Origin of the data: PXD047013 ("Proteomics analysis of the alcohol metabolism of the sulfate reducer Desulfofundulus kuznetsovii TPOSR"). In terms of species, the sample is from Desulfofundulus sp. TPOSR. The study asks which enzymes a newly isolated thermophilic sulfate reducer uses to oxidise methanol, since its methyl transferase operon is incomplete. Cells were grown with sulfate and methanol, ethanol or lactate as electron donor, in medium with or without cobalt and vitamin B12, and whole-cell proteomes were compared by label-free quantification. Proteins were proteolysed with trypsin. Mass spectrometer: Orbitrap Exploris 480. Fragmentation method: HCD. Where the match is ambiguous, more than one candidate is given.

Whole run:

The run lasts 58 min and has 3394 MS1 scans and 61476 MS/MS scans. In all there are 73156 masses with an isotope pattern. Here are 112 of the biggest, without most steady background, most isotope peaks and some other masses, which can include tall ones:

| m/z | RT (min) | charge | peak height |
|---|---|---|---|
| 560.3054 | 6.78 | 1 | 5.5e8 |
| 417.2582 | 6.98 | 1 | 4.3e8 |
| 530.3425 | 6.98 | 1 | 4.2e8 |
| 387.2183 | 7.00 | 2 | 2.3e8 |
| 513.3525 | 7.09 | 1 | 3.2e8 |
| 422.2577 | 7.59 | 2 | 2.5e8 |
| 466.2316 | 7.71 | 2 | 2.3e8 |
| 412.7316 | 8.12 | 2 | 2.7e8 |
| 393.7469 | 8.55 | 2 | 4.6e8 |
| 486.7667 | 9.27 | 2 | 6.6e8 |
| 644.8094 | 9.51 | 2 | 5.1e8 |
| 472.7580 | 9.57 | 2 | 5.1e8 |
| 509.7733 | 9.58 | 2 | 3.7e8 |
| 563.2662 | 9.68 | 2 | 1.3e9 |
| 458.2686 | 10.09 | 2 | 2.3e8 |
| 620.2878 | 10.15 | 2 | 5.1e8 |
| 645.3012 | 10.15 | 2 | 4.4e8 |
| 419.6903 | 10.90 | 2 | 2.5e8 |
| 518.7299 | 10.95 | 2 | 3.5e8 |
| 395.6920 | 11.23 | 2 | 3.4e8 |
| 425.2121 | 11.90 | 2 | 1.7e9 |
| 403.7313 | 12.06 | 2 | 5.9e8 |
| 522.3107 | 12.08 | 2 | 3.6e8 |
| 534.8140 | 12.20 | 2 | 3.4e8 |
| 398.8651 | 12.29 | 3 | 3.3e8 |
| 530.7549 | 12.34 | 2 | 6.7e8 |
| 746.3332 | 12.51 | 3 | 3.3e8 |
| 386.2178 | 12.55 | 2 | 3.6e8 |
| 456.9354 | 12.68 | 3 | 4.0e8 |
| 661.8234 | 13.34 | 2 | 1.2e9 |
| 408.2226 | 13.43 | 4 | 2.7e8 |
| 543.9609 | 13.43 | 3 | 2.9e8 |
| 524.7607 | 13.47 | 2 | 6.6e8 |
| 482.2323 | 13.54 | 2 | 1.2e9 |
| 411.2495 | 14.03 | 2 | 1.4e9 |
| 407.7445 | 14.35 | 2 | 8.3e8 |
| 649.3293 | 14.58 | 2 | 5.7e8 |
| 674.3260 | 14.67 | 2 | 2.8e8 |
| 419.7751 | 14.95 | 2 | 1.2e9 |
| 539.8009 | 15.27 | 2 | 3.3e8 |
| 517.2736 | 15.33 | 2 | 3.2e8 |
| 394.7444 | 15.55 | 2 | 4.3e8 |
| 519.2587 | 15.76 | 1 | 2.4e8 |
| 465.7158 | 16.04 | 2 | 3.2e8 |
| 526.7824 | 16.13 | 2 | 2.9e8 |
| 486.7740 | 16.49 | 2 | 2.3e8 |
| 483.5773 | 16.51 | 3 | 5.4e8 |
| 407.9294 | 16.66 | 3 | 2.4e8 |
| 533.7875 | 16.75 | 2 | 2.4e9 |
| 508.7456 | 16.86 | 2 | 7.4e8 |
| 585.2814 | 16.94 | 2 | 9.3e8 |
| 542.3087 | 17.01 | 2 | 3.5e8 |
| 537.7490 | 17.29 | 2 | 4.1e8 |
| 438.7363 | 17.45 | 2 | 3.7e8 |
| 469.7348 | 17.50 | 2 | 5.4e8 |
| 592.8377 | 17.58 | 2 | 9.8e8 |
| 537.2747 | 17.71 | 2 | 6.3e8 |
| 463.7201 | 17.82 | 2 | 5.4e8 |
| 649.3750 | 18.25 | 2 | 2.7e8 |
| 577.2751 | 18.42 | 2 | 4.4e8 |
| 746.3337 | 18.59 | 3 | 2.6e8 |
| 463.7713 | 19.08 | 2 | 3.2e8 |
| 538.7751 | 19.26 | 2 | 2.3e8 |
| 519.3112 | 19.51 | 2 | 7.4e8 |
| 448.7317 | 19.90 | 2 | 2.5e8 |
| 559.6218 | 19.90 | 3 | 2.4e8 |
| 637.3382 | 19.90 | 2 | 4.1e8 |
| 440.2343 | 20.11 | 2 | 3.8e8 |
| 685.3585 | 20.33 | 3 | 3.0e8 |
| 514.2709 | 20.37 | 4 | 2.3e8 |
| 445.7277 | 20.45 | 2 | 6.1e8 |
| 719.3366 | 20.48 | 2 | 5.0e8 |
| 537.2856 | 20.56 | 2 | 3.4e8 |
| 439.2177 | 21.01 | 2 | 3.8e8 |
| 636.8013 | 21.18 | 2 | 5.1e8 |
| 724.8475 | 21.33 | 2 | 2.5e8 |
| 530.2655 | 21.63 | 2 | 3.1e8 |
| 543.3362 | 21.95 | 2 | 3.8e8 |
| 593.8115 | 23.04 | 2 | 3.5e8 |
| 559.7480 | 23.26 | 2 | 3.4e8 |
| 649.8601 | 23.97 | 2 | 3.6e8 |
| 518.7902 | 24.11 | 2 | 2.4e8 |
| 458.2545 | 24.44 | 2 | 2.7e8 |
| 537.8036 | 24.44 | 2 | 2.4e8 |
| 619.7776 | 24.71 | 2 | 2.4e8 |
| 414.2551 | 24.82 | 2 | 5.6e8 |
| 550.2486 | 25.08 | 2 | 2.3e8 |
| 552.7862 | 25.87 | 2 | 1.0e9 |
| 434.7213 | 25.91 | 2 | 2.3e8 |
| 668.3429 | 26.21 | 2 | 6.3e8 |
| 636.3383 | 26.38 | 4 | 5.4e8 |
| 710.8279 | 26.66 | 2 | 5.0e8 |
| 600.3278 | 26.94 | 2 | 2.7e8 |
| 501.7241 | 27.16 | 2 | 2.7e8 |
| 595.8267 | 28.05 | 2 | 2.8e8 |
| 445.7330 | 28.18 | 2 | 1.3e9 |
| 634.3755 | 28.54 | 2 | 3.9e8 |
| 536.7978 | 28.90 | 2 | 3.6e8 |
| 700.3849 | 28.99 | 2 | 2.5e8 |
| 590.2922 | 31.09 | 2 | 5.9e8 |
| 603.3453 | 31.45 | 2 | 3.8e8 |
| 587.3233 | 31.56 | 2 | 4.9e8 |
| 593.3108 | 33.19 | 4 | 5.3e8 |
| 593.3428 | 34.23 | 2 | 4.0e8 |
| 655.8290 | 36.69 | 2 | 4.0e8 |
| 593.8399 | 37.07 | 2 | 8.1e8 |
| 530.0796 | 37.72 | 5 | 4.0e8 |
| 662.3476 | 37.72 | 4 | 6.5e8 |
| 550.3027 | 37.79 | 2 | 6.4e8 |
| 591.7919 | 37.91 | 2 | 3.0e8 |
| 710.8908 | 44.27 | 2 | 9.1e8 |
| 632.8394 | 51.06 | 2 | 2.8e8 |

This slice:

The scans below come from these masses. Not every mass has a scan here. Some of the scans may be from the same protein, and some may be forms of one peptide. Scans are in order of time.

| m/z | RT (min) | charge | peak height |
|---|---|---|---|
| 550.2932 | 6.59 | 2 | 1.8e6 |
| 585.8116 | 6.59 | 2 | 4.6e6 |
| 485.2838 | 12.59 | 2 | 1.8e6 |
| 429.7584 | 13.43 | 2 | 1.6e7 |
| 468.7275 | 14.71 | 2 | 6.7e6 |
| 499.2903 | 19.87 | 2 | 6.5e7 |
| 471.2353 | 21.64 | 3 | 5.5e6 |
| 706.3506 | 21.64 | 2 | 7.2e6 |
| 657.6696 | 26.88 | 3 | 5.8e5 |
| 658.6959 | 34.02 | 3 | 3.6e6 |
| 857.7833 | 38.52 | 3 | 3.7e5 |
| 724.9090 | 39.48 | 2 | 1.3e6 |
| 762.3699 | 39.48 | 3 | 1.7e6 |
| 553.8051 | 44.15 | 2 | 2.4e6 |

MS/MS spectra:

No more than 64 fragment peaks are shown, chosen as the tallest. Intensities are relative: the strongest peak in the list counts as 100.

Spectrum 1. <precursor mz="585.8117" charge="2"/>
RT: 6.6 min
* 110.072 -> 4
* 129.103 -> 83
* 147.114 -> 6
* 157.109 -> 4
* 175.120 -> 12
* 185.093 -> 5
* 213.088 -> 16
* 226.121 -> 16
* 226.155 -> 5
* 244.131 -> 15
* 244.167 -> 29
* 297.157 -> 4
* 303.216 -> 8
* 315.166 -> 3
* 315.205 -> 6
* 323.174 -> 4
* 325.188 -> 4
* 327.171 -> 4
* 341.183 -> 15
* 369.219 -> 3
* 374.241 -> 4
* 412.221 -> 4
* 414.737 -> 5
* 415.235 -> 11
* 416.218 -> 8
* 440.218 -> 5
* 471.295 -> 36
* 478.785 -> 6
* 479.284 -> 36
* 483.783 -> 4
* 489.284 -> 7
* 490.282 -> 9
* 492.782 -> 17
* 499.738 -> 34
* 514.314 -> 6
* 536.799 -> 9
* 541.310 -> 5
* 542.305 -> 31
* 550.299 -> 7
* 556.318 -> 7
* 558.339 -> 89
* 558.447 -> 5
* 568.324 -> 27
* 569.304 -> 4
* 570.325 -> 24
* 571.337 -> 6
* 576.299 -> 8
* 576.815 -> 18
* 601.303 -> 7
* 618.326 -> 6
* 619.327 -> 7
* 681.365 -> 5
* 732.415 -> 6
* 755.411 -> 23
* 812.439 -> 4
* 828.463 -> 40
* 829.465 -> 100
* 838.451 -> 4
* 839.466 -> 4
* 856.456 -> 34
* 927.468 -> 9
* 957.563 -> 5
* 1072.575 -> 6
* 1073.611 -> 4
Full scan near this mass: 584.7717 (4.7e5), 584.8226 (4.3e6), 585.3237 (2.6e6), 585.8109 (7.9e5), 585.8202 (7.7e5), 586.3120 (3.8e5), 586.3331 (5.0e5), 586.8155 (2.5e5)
Candidates, best first:
  ADKTGQPSAAPK: 99%
Ions assigned: y1-H2O at 129.103 | y1 at 147.114 | y2-H2O at 226.155 | y2 at 244.167 | b3-H2O at 297.157 | b3 at 315.166 | y3 at 315.205 | int(PSAA) at 327.171 | y7-NH3 2+ at 341.183 | y4-NH3 at 369.219 | int(KTGQ) at 415.235 | b4 at 416.218 | y10-H2O 2+ at 483.783 | y10 2+ at 492.782 | y11 2+ at 550.299 | y6 at 570.325 | parent-H2O 2+ at 576.815 | b6 at 601.303 | y7-NH3 at 681.365 | y8 at 755.411 | y9-H2O at 838.451 | y9 at 856.456 | b10 at 927.468

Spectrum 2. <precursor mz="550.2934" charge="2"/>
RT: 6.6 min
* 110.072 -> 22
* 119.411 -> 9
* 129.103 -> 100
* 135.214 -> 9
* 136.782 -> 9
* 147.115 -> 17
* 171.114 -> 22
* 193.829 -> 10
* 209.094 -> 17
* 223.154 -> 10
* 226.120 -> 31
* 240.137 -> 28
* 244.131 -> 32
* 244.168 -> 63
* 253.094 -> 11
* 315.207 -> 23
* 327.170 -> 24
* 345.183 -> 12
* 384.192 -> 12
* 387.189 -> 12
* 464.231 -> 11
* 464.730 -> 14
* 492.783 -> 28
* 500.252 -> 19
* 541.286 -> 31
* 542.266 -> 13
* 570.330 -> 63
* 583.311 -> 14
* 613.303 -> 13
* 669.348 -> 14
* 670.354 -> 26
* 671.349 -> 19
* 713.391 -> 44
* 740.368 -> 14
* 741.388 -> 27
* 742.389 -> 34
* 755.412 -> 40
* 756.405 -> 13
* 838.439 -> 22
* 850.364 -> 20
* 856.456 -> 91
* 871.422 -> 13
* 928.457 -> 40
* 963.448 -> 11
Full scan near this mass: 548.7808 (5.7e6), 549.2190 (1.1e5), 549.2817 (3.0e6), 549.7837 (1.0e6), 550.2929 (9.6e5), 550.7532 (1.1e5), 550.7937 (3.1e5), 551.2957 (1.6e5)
Relative to scan 1, the neutral mass is about 71.04 Da lighter. The two peak together, so the shorter may have broken off the longer in the ion source. The peaks in common include that scan's y1, y2, y3, y6, y8, y9 and y10 2+. Moved by the same mass: that scan's b3 to 244.131 (b2 here), b4 to 345.183 (b3 here).
Candidates, best first:
  DKTGQPSAAPK: 99%
Ions assigned: y1-H2O at 129.103 | y1 at 147.115 | b2-H2O at 226.120 | int(AAP) at 240.137 | b2 at 244.131 | y2 at 244.168 | y3 at 315.207 | b3-H2O at 327.170 | b3 at 345.183 | b4-H2O at 384.192 | y10 2+ at 492.783 | parent-H2O 2+ at 541.286 | y6 at 570.330 | y8 at 755.412 | y9-H2O at 838.439 | y9 at 856.456

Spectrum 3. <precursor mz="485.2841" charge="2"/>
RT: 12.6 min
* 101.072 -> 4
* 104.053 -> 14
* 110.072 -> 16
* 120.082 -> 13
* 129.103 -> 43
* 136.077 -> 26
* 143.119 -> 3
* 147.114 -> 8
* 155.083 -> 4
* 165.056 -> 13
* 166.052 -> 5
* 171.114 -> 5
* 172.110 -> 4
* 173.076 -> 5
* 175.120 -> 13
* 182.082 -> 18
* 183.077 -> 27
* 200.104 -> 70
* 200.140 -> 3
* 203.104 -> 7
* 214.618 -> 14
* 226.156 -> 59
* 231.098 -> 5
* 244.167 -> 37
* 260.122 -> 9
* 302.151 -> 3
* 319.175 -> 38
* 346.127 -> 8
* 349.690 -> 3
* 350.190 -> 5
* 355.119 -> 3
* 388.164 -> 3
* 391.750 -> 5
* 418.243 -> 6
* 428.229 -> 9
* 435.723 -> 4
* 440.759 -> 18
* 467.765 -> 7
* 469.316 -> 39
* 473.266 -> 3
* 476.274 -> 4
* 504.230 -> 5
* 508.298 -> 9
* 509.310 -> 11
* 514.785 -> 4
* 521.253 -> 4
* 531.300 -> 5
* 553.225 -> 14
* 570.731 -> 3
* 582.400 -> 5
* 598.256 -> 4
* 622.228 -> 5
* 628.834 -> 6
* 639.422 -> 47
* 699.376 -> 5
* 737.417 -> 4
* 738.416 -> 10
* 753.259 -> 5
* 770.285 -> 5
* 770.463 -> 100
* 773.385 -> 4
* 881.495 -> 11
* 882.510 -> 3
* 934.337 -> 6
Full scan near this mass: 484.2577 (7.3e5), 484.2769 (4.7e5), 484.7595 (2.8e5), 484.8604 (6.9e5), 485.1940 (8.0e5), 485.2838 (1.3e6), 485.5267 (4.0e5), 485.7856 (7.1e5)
Candidates, best first:
  AQMGLPKPK: 99%
Ions assigned: Q immonium at 101.072 | M immonium at 104.053 | y1-H2O at 129.103 | int(GL-CO) at 143.119 | y1 at 147.114 | int(GL) at 171.114 | a2 at 172.110 | b2-NH3 at 183.077 | b2 at 200.104 | y2-H2O at 226.156 | y2 at 244.167 | b4 at 388.164 | y4 at 469.316 | parent-H2O 2+ at 476.274 | y5 at 582.400 | y6 at 639.422 | y7 at 770.463 | y8-NH3 at 881.495

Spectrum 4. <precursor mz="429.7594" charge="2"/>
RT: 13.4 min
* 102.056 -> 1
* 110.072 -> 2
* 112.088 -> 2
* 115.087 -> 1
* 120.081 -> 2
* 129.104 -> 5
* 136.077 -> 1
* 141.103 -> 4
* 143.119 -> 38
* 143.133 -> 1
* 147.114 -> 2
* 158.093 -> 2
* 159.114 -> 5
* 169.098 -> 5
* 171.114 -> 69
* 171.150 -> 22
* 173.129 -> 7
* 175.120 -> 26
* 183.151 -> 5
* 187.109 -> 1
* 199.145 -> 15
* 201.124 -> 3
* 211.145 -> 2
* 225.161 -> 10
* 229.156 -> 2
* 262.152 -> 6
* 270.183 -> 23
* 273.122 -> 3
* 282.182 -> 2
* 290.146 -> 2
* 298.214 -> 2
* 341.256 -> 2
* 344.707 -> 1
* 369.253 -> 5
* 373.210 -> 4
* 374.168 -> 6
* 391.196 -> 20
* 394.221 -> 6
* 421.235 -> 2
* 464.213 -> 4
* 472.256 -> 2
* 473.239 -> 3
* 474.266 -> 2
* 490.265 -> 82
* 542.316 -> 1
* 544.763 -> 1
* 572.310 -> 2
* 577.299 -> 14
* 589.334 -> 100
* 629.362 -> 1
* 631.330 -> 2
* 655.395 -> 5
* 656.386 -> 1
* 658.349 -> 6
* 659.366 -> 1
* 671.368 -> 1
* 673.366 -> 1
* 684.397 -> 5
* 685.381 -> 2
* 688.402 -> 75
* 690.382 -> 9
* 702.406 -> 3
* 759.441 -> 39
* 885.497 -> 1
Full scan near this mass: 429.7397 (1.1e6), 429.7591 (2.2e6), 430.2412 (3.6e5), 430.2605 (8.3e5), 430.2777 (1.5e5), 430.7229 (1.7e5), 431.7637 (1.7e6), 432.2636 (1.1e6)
Candidates, best first:
  VAVVVTDR: 99%
Ions assigned: R-NH3 immonium at 112.088 | a2 at 143.119 | y1-NH3 at 158.093 | b2 at 171.114 | int(VV-CO) at 171.150 | int(VT-CO) at 173.129 | y1 at 175.120 | int(VV) at 199.145 | int(VT) at 201.124 | b3 at 270.183 | y2-NH3 at 273.122 | y2 at 290.146 | int(VVV) at 298.214 | a4 at 341.256 | y6 2+ at 344.707 | b4 at 369.253 | y3-NH3 at 374.168 | y3 at 391.196 | y4-H2O at 472.256 | y4-NH3 at 473.239 | y4 at 490.265 | y5-NH3 at 572.310 | y5 at 589.334 | b7 at 684.397 | y6 at 688.402 | y7 at 759.441

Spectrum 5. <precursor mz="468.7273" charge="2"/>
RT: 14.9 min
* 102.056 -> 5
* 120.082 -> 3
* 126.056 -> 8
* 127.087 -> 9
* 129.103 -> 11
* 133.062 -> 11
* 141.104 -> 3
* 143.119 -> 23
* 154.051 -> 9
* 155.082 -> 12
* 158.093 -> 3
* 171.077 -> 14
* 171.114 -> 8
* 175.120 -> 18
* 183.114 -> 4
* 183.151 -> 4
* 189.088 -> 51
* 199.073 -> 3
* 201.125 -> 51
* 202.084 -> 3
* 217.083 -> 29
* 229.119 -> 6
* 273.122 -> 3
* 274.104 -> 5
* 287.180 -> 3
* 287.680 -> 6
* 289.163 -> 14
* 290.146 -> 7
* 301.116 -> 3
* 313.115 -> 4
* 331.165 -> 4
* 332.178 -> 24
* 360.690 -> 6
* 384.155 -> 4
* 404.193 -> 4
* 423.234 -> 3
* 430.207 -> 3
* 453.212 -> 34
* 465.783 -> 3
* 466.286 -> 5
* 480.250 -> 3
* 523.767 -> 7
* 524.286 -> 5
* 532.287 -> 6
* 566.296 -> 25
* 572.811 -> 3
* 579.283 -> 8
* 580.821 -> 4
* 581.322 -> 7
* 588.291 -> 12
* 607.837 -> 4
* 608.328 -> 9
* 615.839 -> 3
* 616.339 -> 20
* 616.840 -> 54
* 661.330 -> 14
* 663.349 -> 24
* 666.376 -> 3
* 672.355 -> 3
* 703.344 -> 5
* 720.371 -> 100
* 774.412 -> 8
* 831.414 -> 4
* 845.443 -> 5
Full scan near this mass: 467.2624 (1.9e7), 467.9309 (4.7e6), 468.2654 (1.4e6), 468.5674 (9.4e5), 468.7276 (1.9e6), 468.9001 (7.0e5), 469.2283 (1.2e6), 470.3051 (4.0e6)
Candidates, best first:
  SEGPLYDR: 99%
Ions assigned: E immonium at 102.056 | int(GP-CO) at 127.087 | int(GP) at 155.082 | y1-NH3 at 158.093 | y1 at 175.120 | a2 at 189.088 | b2-H2O at 199.073 | b2 at 217.083 | y2-NH3 at 273.122 | b3 at 274.104 | y2 at 290.146 | y5 2+ at 332.178 | y6 2+ at 360.690 | y3 at 453.212 | y4 at 566.296 | y5 at 663.349 | y6-NH3 at 703.344 | y6 at 720.371

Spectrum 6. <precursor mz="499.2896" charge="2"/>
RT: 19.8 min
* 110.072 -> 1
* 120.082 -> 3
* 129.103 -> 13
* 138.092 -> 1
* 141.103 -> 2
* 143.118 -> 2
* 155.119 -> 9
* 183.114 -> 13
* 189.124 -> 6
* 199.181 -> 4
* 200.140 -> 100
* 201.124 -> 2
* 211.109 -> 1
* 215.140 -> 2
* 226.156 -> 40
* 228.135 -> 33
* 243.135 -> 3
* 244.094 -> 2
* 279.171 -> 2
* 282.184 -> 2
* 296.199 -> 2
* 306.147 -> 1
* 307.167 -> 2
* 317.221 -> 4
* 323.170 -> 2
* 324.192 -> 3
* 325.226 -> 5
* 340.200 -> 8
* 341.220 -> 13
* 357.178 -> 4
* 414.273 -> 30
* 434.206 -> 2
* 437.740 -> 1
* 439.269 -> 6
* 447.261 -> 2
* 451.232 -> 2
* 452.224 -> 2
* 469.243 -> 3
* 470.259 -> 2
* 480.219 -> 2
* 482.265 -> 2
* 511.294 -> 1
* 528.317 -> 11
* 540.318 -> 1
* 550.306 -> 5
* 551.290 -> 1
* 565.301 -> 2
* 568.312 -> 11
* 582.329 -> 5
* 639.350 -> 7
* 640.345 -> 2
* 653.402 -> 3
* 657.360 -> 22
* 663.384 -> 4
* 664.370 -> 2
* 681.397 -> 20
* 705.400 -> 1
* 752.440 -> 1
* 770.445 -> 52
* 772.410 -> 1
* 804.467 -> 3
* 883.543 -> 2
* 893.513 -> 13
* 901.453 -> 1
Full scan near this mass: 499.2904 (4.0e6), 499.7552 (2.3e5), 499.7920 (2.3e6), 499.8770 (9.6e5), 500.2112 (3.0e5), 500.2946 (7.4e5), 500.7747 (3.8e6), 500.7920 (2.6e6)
Candidates, best first:
  NLLENPKVA: 99%
Ions assigned: y2 at 189.124 | a2 at 200.140 | b2-NH3 at 211.109 | int(LE-CO) at 215.140 | int(PK) at 226.156 | b2 at 228.135 | int(LE) at 243.135 | int(EN) at 244.094 | y3 at 317.221 | b3-NH3 at 324.192 | int(PKV) at 325.226 | int(NPK) at 340.200 | b3 at 341.220 | int(LEN) at 357.178 | y4 at 414.273 | int(NPKV) at 439.269 | int(ENPK) at 469.243 | b4 at 470.259 | y5-NH3 at 511.294 | y5 at 528.317 | y6-H2O at 639.350 | y6 at 657.360 | y7-H2O at 752.440 | y7 at 770.445

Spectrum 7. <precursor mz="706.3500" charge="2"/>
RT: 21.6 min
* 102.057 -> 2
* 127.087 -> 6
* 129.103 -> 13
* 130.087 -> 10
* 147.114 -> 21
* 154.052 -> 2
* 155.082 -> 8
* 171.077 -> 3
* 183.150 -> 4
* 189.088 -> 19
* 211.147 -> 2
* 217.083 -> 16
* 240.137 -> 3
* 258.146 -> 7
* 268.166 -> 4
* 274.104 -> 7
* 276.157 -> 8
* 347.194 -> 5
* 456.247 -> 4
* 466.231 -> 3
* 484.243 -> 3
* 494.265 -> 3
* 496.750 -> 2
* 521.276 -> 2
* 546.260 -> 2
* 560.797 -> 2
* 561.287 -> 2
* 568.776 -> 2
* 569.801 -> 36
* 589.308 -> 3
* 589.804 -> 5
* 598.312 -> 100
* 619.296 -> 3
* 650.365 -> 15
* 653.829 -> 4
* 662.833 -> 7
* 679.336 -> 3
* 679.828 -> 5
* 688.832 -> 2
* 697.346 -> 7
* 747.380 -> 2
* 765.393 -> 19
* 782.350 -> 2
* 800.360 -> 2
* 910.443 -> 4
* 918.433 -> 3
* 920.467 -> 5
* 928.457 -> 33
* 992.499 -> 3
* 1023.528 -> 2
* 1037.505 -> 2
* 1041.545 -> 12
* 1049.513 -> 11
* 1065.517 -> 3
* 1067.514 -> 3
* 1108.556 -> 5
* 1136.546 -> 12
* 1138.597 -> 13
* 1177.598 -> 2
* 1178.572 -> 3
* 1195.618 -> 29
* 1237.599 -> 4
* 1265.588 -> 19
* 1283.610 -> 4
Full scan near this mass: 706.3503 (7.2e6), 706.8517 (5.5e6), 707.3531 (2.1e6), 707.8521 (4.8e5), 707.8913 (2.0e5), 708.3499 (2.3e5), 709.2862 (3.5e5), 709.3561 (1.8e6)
Against scan 5, the neutral mass is about 475.25 Da heavier. Recurring here: scan 5's b2 and b3. Shifted by that mass: scan 5's y1 to 650.365 (y5 here), y2 to 765.393 (y6 here), y3 to 928.457 (y7 here), y4 to 1041.545 (y8 here), y5 to 1138.597 (y9 here).
Candidates, best first:
  SEGPLYDRFAEK: 99%
Ions assigned: E immonium at 102.057 | int(GP-CO) at 127.087 | y1-H2O at 129.103 | y1-NH3 at 130.087 | y1 at 147.114 | int(GP) at 155.082 | int(PL-CO) at 183.150 | a2 at 189.088 | int(PL) at 211.147 | b2 at 217.083 | y2-H2O at 258.146 | int(GPL) at 268.166 | b3 at 274.104 | y2 at 276.157 | y3 at 347.194 | a5 at 456.247 | b5-H2O at 466.231 | b5 at 484.243 | y4 at 494.265 | y8 2+ at 521.276 | y9-H2O 2+ at 560.797 | y9-NH3 2+ at 561.287 | b10 2+ at 568.776 | y9 2+ at 569.801 | y10-H2O 2+ at 589.308 | y10-NH3 2+ at 589.804 | y10 2+ at 598.312 | y5 at 650.365 | y11-H2O 2+ at 653.829 | y11 2+ at 662.833 | parent-H2O 2+ at 697.346 | y6-H2O at 747.380 | y6 at 765.393 | y7-H2O at 910.443 | b8 at 918.433 | y7 at 928.457 | y8-H2O at 1023.528 | y8 at 1041.545 | b10 at 1136.546 | y9 at 1138.597 | y10-H2O at 1177.598 | y10 at 1195.618 | a11 at 1237.599 | b11 at 1265.588

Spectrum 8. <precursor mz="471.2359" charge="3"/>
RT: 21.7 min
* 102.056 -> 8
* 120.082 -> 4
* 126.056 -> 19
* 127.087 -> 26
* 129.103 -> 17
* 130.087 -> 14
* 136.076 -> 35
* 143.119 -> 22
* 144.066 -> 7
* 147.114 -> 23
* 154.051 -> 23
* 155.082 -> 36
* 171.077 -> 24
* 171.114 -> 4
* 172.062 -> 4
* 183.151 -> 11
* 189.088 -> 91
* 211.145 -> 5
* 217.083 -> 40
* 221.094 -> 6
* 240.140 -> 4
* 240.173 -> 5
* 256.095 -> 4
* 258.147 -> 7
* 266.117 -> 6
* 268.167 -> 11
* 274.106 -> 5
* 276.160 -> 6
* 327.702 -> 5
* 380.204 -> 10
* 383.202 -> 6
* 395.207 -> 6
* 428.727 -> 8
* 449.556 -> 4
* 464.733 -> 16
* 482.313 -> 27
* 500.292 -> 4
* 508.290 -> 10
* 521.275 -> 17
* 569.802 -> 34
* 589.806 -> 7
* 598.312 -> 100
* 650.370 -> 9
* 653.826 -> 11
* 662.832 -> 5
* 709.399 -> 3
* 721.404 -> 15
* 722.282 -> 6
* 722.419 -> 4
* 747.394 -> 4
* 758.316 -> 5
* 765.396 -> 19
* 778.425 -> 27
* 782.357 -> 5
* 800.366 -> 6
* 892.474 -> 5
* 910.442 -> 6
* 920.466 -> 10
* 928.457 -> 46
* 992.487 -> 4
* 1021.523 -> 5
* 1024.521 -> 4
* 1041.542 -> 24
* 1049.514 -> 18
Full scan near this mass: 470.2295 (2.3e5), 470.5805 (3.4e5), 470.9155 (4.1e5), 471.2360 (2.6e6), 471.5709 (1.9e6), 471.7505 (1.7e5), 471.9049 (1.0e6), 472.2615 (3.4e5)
The same neutral mass as scan 7, in a different charge state and at about the same time. The peaks in common include that scan's y5, y6, y7, y8, y8 2+, y9 2+, y10 2+ and y11 2+.
Candidates, best first:
  SEGPLYDRFAEK: 99%
Ions assigned: E immonium at 102.056 | F immonium at 120.082 | int(GP-CO) at 127.087 | y1-H2O at 129.103 | y1-NH3 at 130.087 | Y immonium at 136.076 | y1 at 147.114 | int(GP) at 155.082 | int(PL-CO) at 183.151 | a2 at 189.088 | int(PL) at 211.145 | b2 at 217.083 | b3-H2O at 256.095 | y2-H2O at 258.147 | int(GPL) at 268.167 | b3 at 274.106 | y2 at 276.160 | y9 3+ at 380.204 | y6 2+ at 383.202 | y7 2+ at 464.733 | y8 2+ at 521.275 | y9 2+ at 569.802 | y10-NH3 2+ at 589.806 | y10 2+ at 598.312 | y5 at 650.370 | y11-H2O 2+ at 653.826 | y11 2+ at 662.832 | y6 at 765.396 | y7-H2O at 910.442 | y7 at 928.457 | y8-NH3 at 1024.521 | y8 at 1041.542

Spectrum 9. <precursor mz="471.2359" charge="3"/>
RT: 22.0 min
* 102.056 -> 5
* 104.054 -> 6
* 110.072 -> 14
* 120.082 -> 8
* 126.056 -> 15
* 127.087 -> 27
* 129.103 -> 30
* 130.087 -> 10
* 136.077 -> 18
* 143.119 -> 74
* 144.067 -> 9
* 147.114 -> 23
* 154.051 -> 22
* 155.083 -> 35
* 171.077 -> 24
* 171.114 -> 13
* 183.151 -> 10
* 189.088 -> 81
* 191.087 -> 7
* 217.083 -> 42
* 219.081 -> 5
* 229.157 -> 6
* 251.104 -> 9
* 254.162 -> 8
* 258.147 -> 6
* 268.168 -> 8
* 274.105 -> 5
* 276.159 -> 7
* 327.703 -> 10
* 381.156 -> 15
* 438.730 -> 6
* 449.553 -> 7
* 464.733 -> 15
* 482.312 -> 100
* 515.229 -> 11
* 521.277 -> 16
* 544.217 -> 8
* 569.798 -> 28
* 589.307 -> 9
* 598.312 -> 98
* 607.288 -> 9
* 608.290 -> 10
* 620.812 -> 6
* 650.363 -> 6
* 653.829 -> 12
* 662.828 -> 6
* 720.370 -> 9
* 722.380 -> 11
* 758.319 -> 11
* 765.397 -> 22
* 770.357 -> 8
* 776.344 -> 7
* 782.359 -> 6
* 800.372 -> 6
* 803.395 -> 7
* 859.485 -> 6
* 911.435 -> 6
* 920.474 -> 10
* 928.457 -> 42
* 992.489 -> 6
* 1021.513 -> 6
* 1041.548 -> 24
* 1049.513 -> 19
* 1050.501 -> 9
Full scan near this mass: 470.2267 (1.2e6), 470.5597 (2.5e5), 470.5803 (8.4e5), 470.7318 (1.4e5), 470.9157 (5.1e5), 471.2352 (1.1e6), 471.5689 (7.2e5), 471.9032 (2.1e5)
The same precursor as scan 8 and at about the same time. Recurring here: scan 8's y6, y7, y7 2+, y8, y8 2+, y9 2+, y10 2+ and y11 2+.
Candidates, best first:
  SEGPLYDRFAEK: 99%
Ions assigned: E immonium at 102.056 | F immonium at 120.082 | int(GP-CO) at 127.087 | y1-H2O at 129.103 | y1-NH3 at 130.087 | Y immonium at 136.077 | y1 at 147.114 | int(GP) at 155.083 | a2 at 189.088 | b2 at 217.083 | y2-H2O at 258.147 | int(GPL) at 268.168 | b3 at 274.105 | y2 at 276.159 | y7 2+ at 464.733 | y8 2+ at 521.277 | y9 2+ at 569.798 | y10-H2O 2+ at 589.307 | y10 2+ at 598.312 | y5 at 650.363 | y11-H2O 2+ at 653.829 | y11 2+ at 662.828 | y6 at 765.397 | y7-NH3 at 911.435 | y7 at 928.457 | y8 at 1041.548

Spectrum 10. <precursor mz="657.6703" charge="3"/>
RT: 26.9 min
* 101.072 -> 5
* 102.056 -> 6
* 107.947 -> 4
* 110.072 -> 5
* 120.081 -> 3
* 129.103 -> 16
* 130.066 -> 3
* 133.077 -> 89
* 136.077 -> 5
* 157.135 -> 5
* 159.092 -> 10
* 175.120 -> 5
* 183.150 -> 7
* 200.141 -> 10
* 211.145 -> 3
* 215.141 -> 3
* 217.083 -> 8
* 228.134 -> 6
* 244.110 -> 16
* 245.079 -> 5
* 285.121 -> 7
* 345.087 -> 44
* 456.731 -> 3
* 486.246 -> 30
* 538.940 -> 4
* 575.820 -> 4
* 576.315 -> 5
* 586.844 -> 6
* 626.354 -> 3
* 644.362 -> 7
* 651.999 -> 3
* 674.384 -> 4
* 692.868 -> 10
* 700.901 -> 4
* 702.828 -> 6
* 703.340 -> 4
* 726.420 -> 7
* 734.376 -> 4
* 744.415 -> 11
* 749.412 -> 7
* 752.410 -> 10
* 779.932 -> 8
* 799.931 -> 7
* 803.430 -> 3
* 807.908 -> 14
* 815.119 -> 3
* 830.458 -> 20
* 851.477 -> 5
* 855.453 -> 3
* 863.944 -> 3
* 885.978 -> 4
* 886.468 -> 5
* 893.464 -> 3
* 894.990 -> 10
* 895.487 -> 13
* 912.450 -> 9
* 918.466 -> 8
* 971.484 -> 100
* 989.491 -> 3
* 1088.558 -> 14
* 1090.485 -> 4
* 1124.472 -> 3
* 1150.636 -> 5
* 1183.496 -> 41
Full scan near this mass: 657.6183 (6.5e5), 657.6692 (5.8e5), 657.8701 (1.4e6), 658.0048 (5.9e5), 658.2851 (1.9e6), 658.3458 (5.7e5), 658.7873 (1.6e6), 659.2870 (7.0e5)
Candidates, best first:
  DEQTLAYGELVGKQTYR: 90%
Ions assigned: Q immonium at 101.072 | E immonium at 102.056 | Y immonium at 136.077 | y1 at 175.120 | a2 at 217.083 | b2 at 245.079 | y10 2+ at 575.820 | y15 3+ at 576.315 | parent-NH3 3+ at 651.999 | y12 2+ at 692.868 | y13 2+ at 749.412 | y6 at 752.410 | y14 2+ at 799.931 | y7 at 851.477 | y15-NH3 2+ at 855.453 | y10 at 1150.636

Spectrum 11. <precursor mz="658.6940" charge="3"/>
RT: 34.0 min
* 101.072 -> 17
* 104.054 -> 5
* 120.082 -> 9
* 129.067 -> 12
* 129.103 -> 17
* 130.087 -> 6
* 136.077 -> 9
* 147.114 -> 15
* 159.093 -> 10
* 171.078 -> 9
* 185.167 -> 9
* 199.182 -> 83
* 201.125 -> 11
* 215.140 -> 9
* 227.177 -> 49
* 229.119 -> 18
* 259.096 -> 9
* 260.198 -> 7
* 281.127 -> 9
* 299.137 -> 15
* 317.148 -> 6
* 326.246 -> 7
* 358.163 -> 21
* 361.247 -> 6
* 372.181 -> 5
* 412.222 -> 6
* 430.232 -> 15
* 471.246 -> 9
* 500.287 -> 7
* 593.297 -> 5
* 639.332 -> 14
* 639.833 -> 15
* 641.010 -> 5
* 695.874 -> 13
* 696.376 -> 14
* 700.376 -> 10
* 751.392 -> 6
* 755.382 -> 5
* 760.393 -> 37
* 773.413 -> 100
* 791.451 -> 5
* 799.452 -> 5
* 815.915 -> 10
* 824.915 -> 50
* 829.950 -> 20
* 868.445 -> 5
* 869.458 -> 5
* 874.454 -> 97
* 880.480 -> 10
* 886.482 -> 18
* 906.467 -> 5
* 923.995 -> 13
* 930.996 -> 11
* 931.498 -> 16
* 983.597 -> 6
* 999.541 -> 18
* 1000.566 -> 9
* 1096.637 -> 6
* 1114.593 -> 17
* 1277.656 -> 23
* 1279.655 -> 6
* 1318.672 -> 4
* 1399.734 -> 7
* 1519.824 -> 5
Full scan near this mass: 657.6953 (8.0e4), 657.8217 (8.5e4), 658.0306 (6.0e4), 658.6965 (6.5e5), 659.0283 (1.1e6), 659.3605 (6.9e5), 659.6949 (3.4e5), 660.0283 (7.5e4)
Candidates, best first:
  IIVEEIYDLSVRNPGEK: 99%
Ions assigned: y1-H2O at 129.103 | y1-NH3 at 130.087 | Y immonium at 136.077 | y1 at 147.114 | a2 at 199.182 | int(LS) at 201.125 | b2 at 227.177 | int(VE) at 229.119 | int(EE) at 259.096 | b3 at 326.246 | int(VEE) at 358.163 | int(EEI) at 372.181 | y4-H2O at 412.222 | y4 at 430.232 | int(IVEE) at 471.246 | y9 2+ at 500.287 | y11 2+ at 639.332 | y11 2+ 13C at 639.833 | y12 2+ at 695.874 | y12 2+ 13C at 696.376 | y6 at 700.376 | y13-H2O 2+ at 751.392 | y13 2+ at 760.393 | y7 at 799.452 | y14-H2O 2+ at 815.915 | y14 2+ at 824.915 | y8-NH3 at 869.458 | y15 2+ at 874.454 | y8 at 886.482 | y16 2+ at 930.996 | y16 2+ 13C at 931.498 | y10 at 1114.593 | y11 at 1277.656

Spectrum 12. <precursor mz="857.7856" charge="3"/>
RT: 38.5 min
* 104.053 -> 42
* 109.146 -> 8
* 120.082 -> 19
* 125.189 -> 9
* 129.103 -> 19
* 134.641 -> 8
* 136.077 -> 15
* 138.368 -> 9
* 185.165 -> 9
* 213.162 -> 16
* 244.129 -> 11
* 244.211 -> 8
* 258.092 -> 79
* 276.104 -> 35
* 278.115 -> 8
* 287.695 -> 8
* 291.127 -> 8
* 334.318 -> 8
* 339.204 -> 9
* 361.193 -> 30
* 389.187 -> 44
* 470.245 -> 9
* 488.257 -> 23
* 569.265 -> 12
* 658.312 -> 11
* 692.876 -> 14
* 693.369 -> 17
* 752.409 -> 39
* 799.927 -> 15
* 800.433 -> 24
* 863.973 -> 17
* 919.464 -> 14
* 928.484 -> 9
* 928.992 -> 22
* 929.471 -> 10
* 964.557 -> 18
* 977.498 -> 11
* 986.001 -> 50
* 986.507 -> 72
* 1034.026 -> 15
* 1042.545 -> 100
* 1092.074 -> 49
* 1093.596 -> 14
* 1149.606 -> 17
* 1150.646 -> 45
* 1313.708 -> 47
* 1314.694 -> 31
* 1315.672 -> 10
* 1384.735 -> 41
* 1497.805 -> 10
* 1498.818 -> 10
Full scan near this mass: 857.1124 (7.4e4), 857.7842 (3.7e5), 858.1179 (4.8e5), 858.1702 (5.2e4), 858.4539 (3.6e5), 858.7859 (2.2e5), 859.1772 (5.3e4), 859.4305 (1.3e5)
Compared with scan 10, this peptide measures about 600.35 Da heavier. Recurring here: scan 10's y6, y10, y12 2+ and y14 2+.
Candidates, best first:
  GSMLVLDEQTLAYGELVGKQTYR: 90%
Ions assigned: M immonium at 104.053 | Y immonium at 136.077 | int(LV-CO) at 185.165 | int(LV) at 213.162 | b3-H2O at 258.092 | b3 at 276.104 | a4 at 361.193 | b4 at 389.187 | b5-H2O at 470.245 | b5 at 488.257 | y12 2+ at 692.876 | y6 at 752.409 | y14 2+ at 799.927 | y14 2+ 13C at 800.433 | y15 2+ at 863.973 | y16-H2O 2+ at 919.464 | y16 2+ at 928.484 | y8 at 964.557 | y17-NH3 2+ at 977.498 | y17 2+ at 986.001 | y17 2+ 13C at 986.507 | y18-NH3 2+ at 1034.026 | y18 2+ at 1042.545 | y19 2+ at 1092.074 | y9 at 1093.596 | y10 at 1150.646 | y11 at 1313.708 | y12 at 1384.735 | y13 at 1497.805 | y13 13C at 1498.818

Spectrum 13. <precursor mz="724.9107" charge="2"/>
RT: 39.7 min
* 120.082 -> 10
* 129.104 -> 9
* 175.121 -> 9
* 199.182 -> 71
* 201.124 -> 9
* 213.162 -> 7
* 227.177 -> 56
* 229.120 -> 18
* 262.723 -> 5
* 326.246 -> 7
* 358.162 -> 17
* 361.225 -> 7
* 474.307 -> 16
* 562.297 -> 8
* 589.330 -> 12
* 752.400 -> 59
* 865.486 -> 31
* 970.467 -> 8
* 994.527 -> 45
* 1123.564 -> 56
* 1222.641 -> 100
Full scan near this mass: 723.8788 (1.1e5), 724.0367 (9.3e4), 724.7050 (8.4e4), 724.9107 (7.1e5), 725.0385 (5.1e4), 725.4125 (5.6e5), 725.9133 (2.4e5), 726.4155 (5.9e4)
Relative to scan 11, the neutral mass is about 525.25 Da lighter. Shared peaks include that scan's b2 and b3. Shifted by that mass: that scan's y6 to 175.121 (y1 here), y8 to 361.225 (y3 here), y10 to 589.330 (y5 here), y11 to 752.400 (y6 here).
Candidates, best first:
  IIVEEIYDLSVR: 99%
Ions assigned: y1 at 175.121 | a2 at 199.182 | int(LS) at 201.124 | int(IV) at 213.162 | b2 at 227.177 | int(VE) at 229.120 | b3 at 326.246 | int(VEE) at 358.162 | y3 at 361.225 | y4 at 474.307 | y5 at 589.330 | y6 at 752.400 | y7 at 865.486 | y8 at 994.527 | y9 at 1123.564 | y10 at 1222.641

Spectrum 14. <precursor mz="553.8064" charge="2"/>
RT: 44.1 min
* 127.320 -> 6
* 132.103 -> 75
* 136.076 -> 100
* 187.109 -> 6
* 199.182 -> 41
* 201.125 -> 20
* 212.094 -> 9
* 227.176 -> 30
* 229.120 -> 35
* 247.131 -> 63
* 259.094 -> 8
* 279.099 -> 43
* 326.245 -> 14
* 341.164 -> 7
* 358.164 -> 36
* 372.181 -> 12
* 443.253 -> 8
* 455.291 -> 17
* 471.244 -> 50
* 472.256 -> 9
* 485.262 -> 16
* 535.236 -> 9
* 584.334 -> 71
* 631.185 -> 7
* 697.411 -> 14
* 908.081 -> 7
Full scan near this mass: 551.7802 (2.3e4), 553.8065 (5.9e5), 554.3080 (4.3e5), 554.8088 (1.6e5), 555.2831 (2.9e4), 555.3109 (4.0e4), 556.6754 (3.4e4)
Against scan 13, this peptide measures about 342.21 Da lighter. Recurring here: that scan's b2 and b3. Shifted by that mass: that scan's y4 to 132.103 (y1 here).
Candidates, best first:
  IIVEEIYDL: 99%
Ions assigned: y1 at 132.103 | Y immonium at 136.076 | a2 at 199.182 | b2 at 227.176 | y2-H2O at 229.120 | y2 at 247.131 | int(EE) at 259.094 | int(YD) at 279.099 | b3 at 326.245 | int(VEE) at 358.164 | int(EEI) at 372.181 | b4 at 455.291 | int(IVEE) at 471.244 | b5 at 584.334 | b6 at 697.411

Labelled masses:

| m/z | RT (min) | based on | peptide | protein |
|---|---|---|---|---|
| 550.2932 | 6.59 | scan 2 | DKTGQPSAAPK | Pyridoxamine 5'-phosphate oxidase N-terminal domain-containing protein (A0A1M6HX87) |
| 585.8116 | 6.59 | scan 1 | ADKTGQPSAAPK | Pyridoxamine 5'-phosphate oxidase N-terminal domain-containing protein (A0A1M6HX87) |
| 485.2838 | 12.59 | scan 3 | AQMGLPKPK | Pyridoxamine 5'-phosphate oxidase N-terminal domain-containing protein (A0A1M6HX87) |
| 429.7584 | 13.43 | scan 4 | VAVVVTDR | Pyridoxamine 5'-phosphate oxidase N-terminal domain-containing protein (A0A1M6HX87) |
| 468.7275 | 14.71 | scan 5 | SEGPLYDR | Pyridoxamine 5'-phosphate oxidase N-terminal domain-containing protein (A0A1M6HX87) |
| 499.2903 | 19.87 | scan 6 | NLLENPKVA | Pyridoxamine 5'-phosphate oxidase N-terminal domain-containing protein (A0A1M6HX87) |
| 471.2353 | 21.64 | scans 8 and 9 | SEGPLYDRFAEK | Pyridoxamine 5'-phosphate oxidase N-terminal domain-containing protein (A0A1M6HX87) |
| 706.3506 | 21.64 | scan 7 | SEGPLYDRFAEK | Pyridoxamine 5'-phosphate oxidase N-terminal domain-containing protein (A0A1M6HX87) |
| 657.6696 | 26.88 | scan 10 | DEQTLAYGELVGKQTYR | Pyridoxamine 5'-phosphate oxidase N-terminal domain-containing protein (A0A1M6HX87) |
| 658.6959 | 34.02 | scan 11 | IIVEEIYDLSVRNPGEK | Pyridoxamine 5'-phosphate oxidase N-terminal domain-containing protein (A0A1M6HX87) |
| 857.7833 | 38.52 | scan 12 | GSMLVLDEQTLAYGELVGKQTYR | Pyridoxamine 5'-phosphate oxidase N-terminal domain-containing protein (A0A1M6HX87) |
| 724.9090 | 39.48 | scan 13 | IIVEEIYDLSVR | Pyridoxamine 5'-phosphate oxidase N-terminal domain-containing protein (A0A1M6HX87) |
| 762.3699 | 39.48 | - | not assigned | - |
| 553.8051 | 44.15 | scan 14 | IIVEEIYDL | Pyridoxamine 5'-phosphate oxidase N-terminal domain-containing protein (A0A1M6HX87) |

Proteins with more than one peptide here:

- Scans 1, 2, 3, 4, 5, 6, 7, 8, 9, 10, 11, 12, 13 and 14: 12 peptides of Pyridoxamine 5'-phosphate oxidase N-terminal domain-containing protein (SAMN02745219_02138, A0A1M6HX87, Desulfofundulus thermosubterraneus). These scans cover residues 22-71, 87-98, 100-108 and 113-129 of its 131 residues.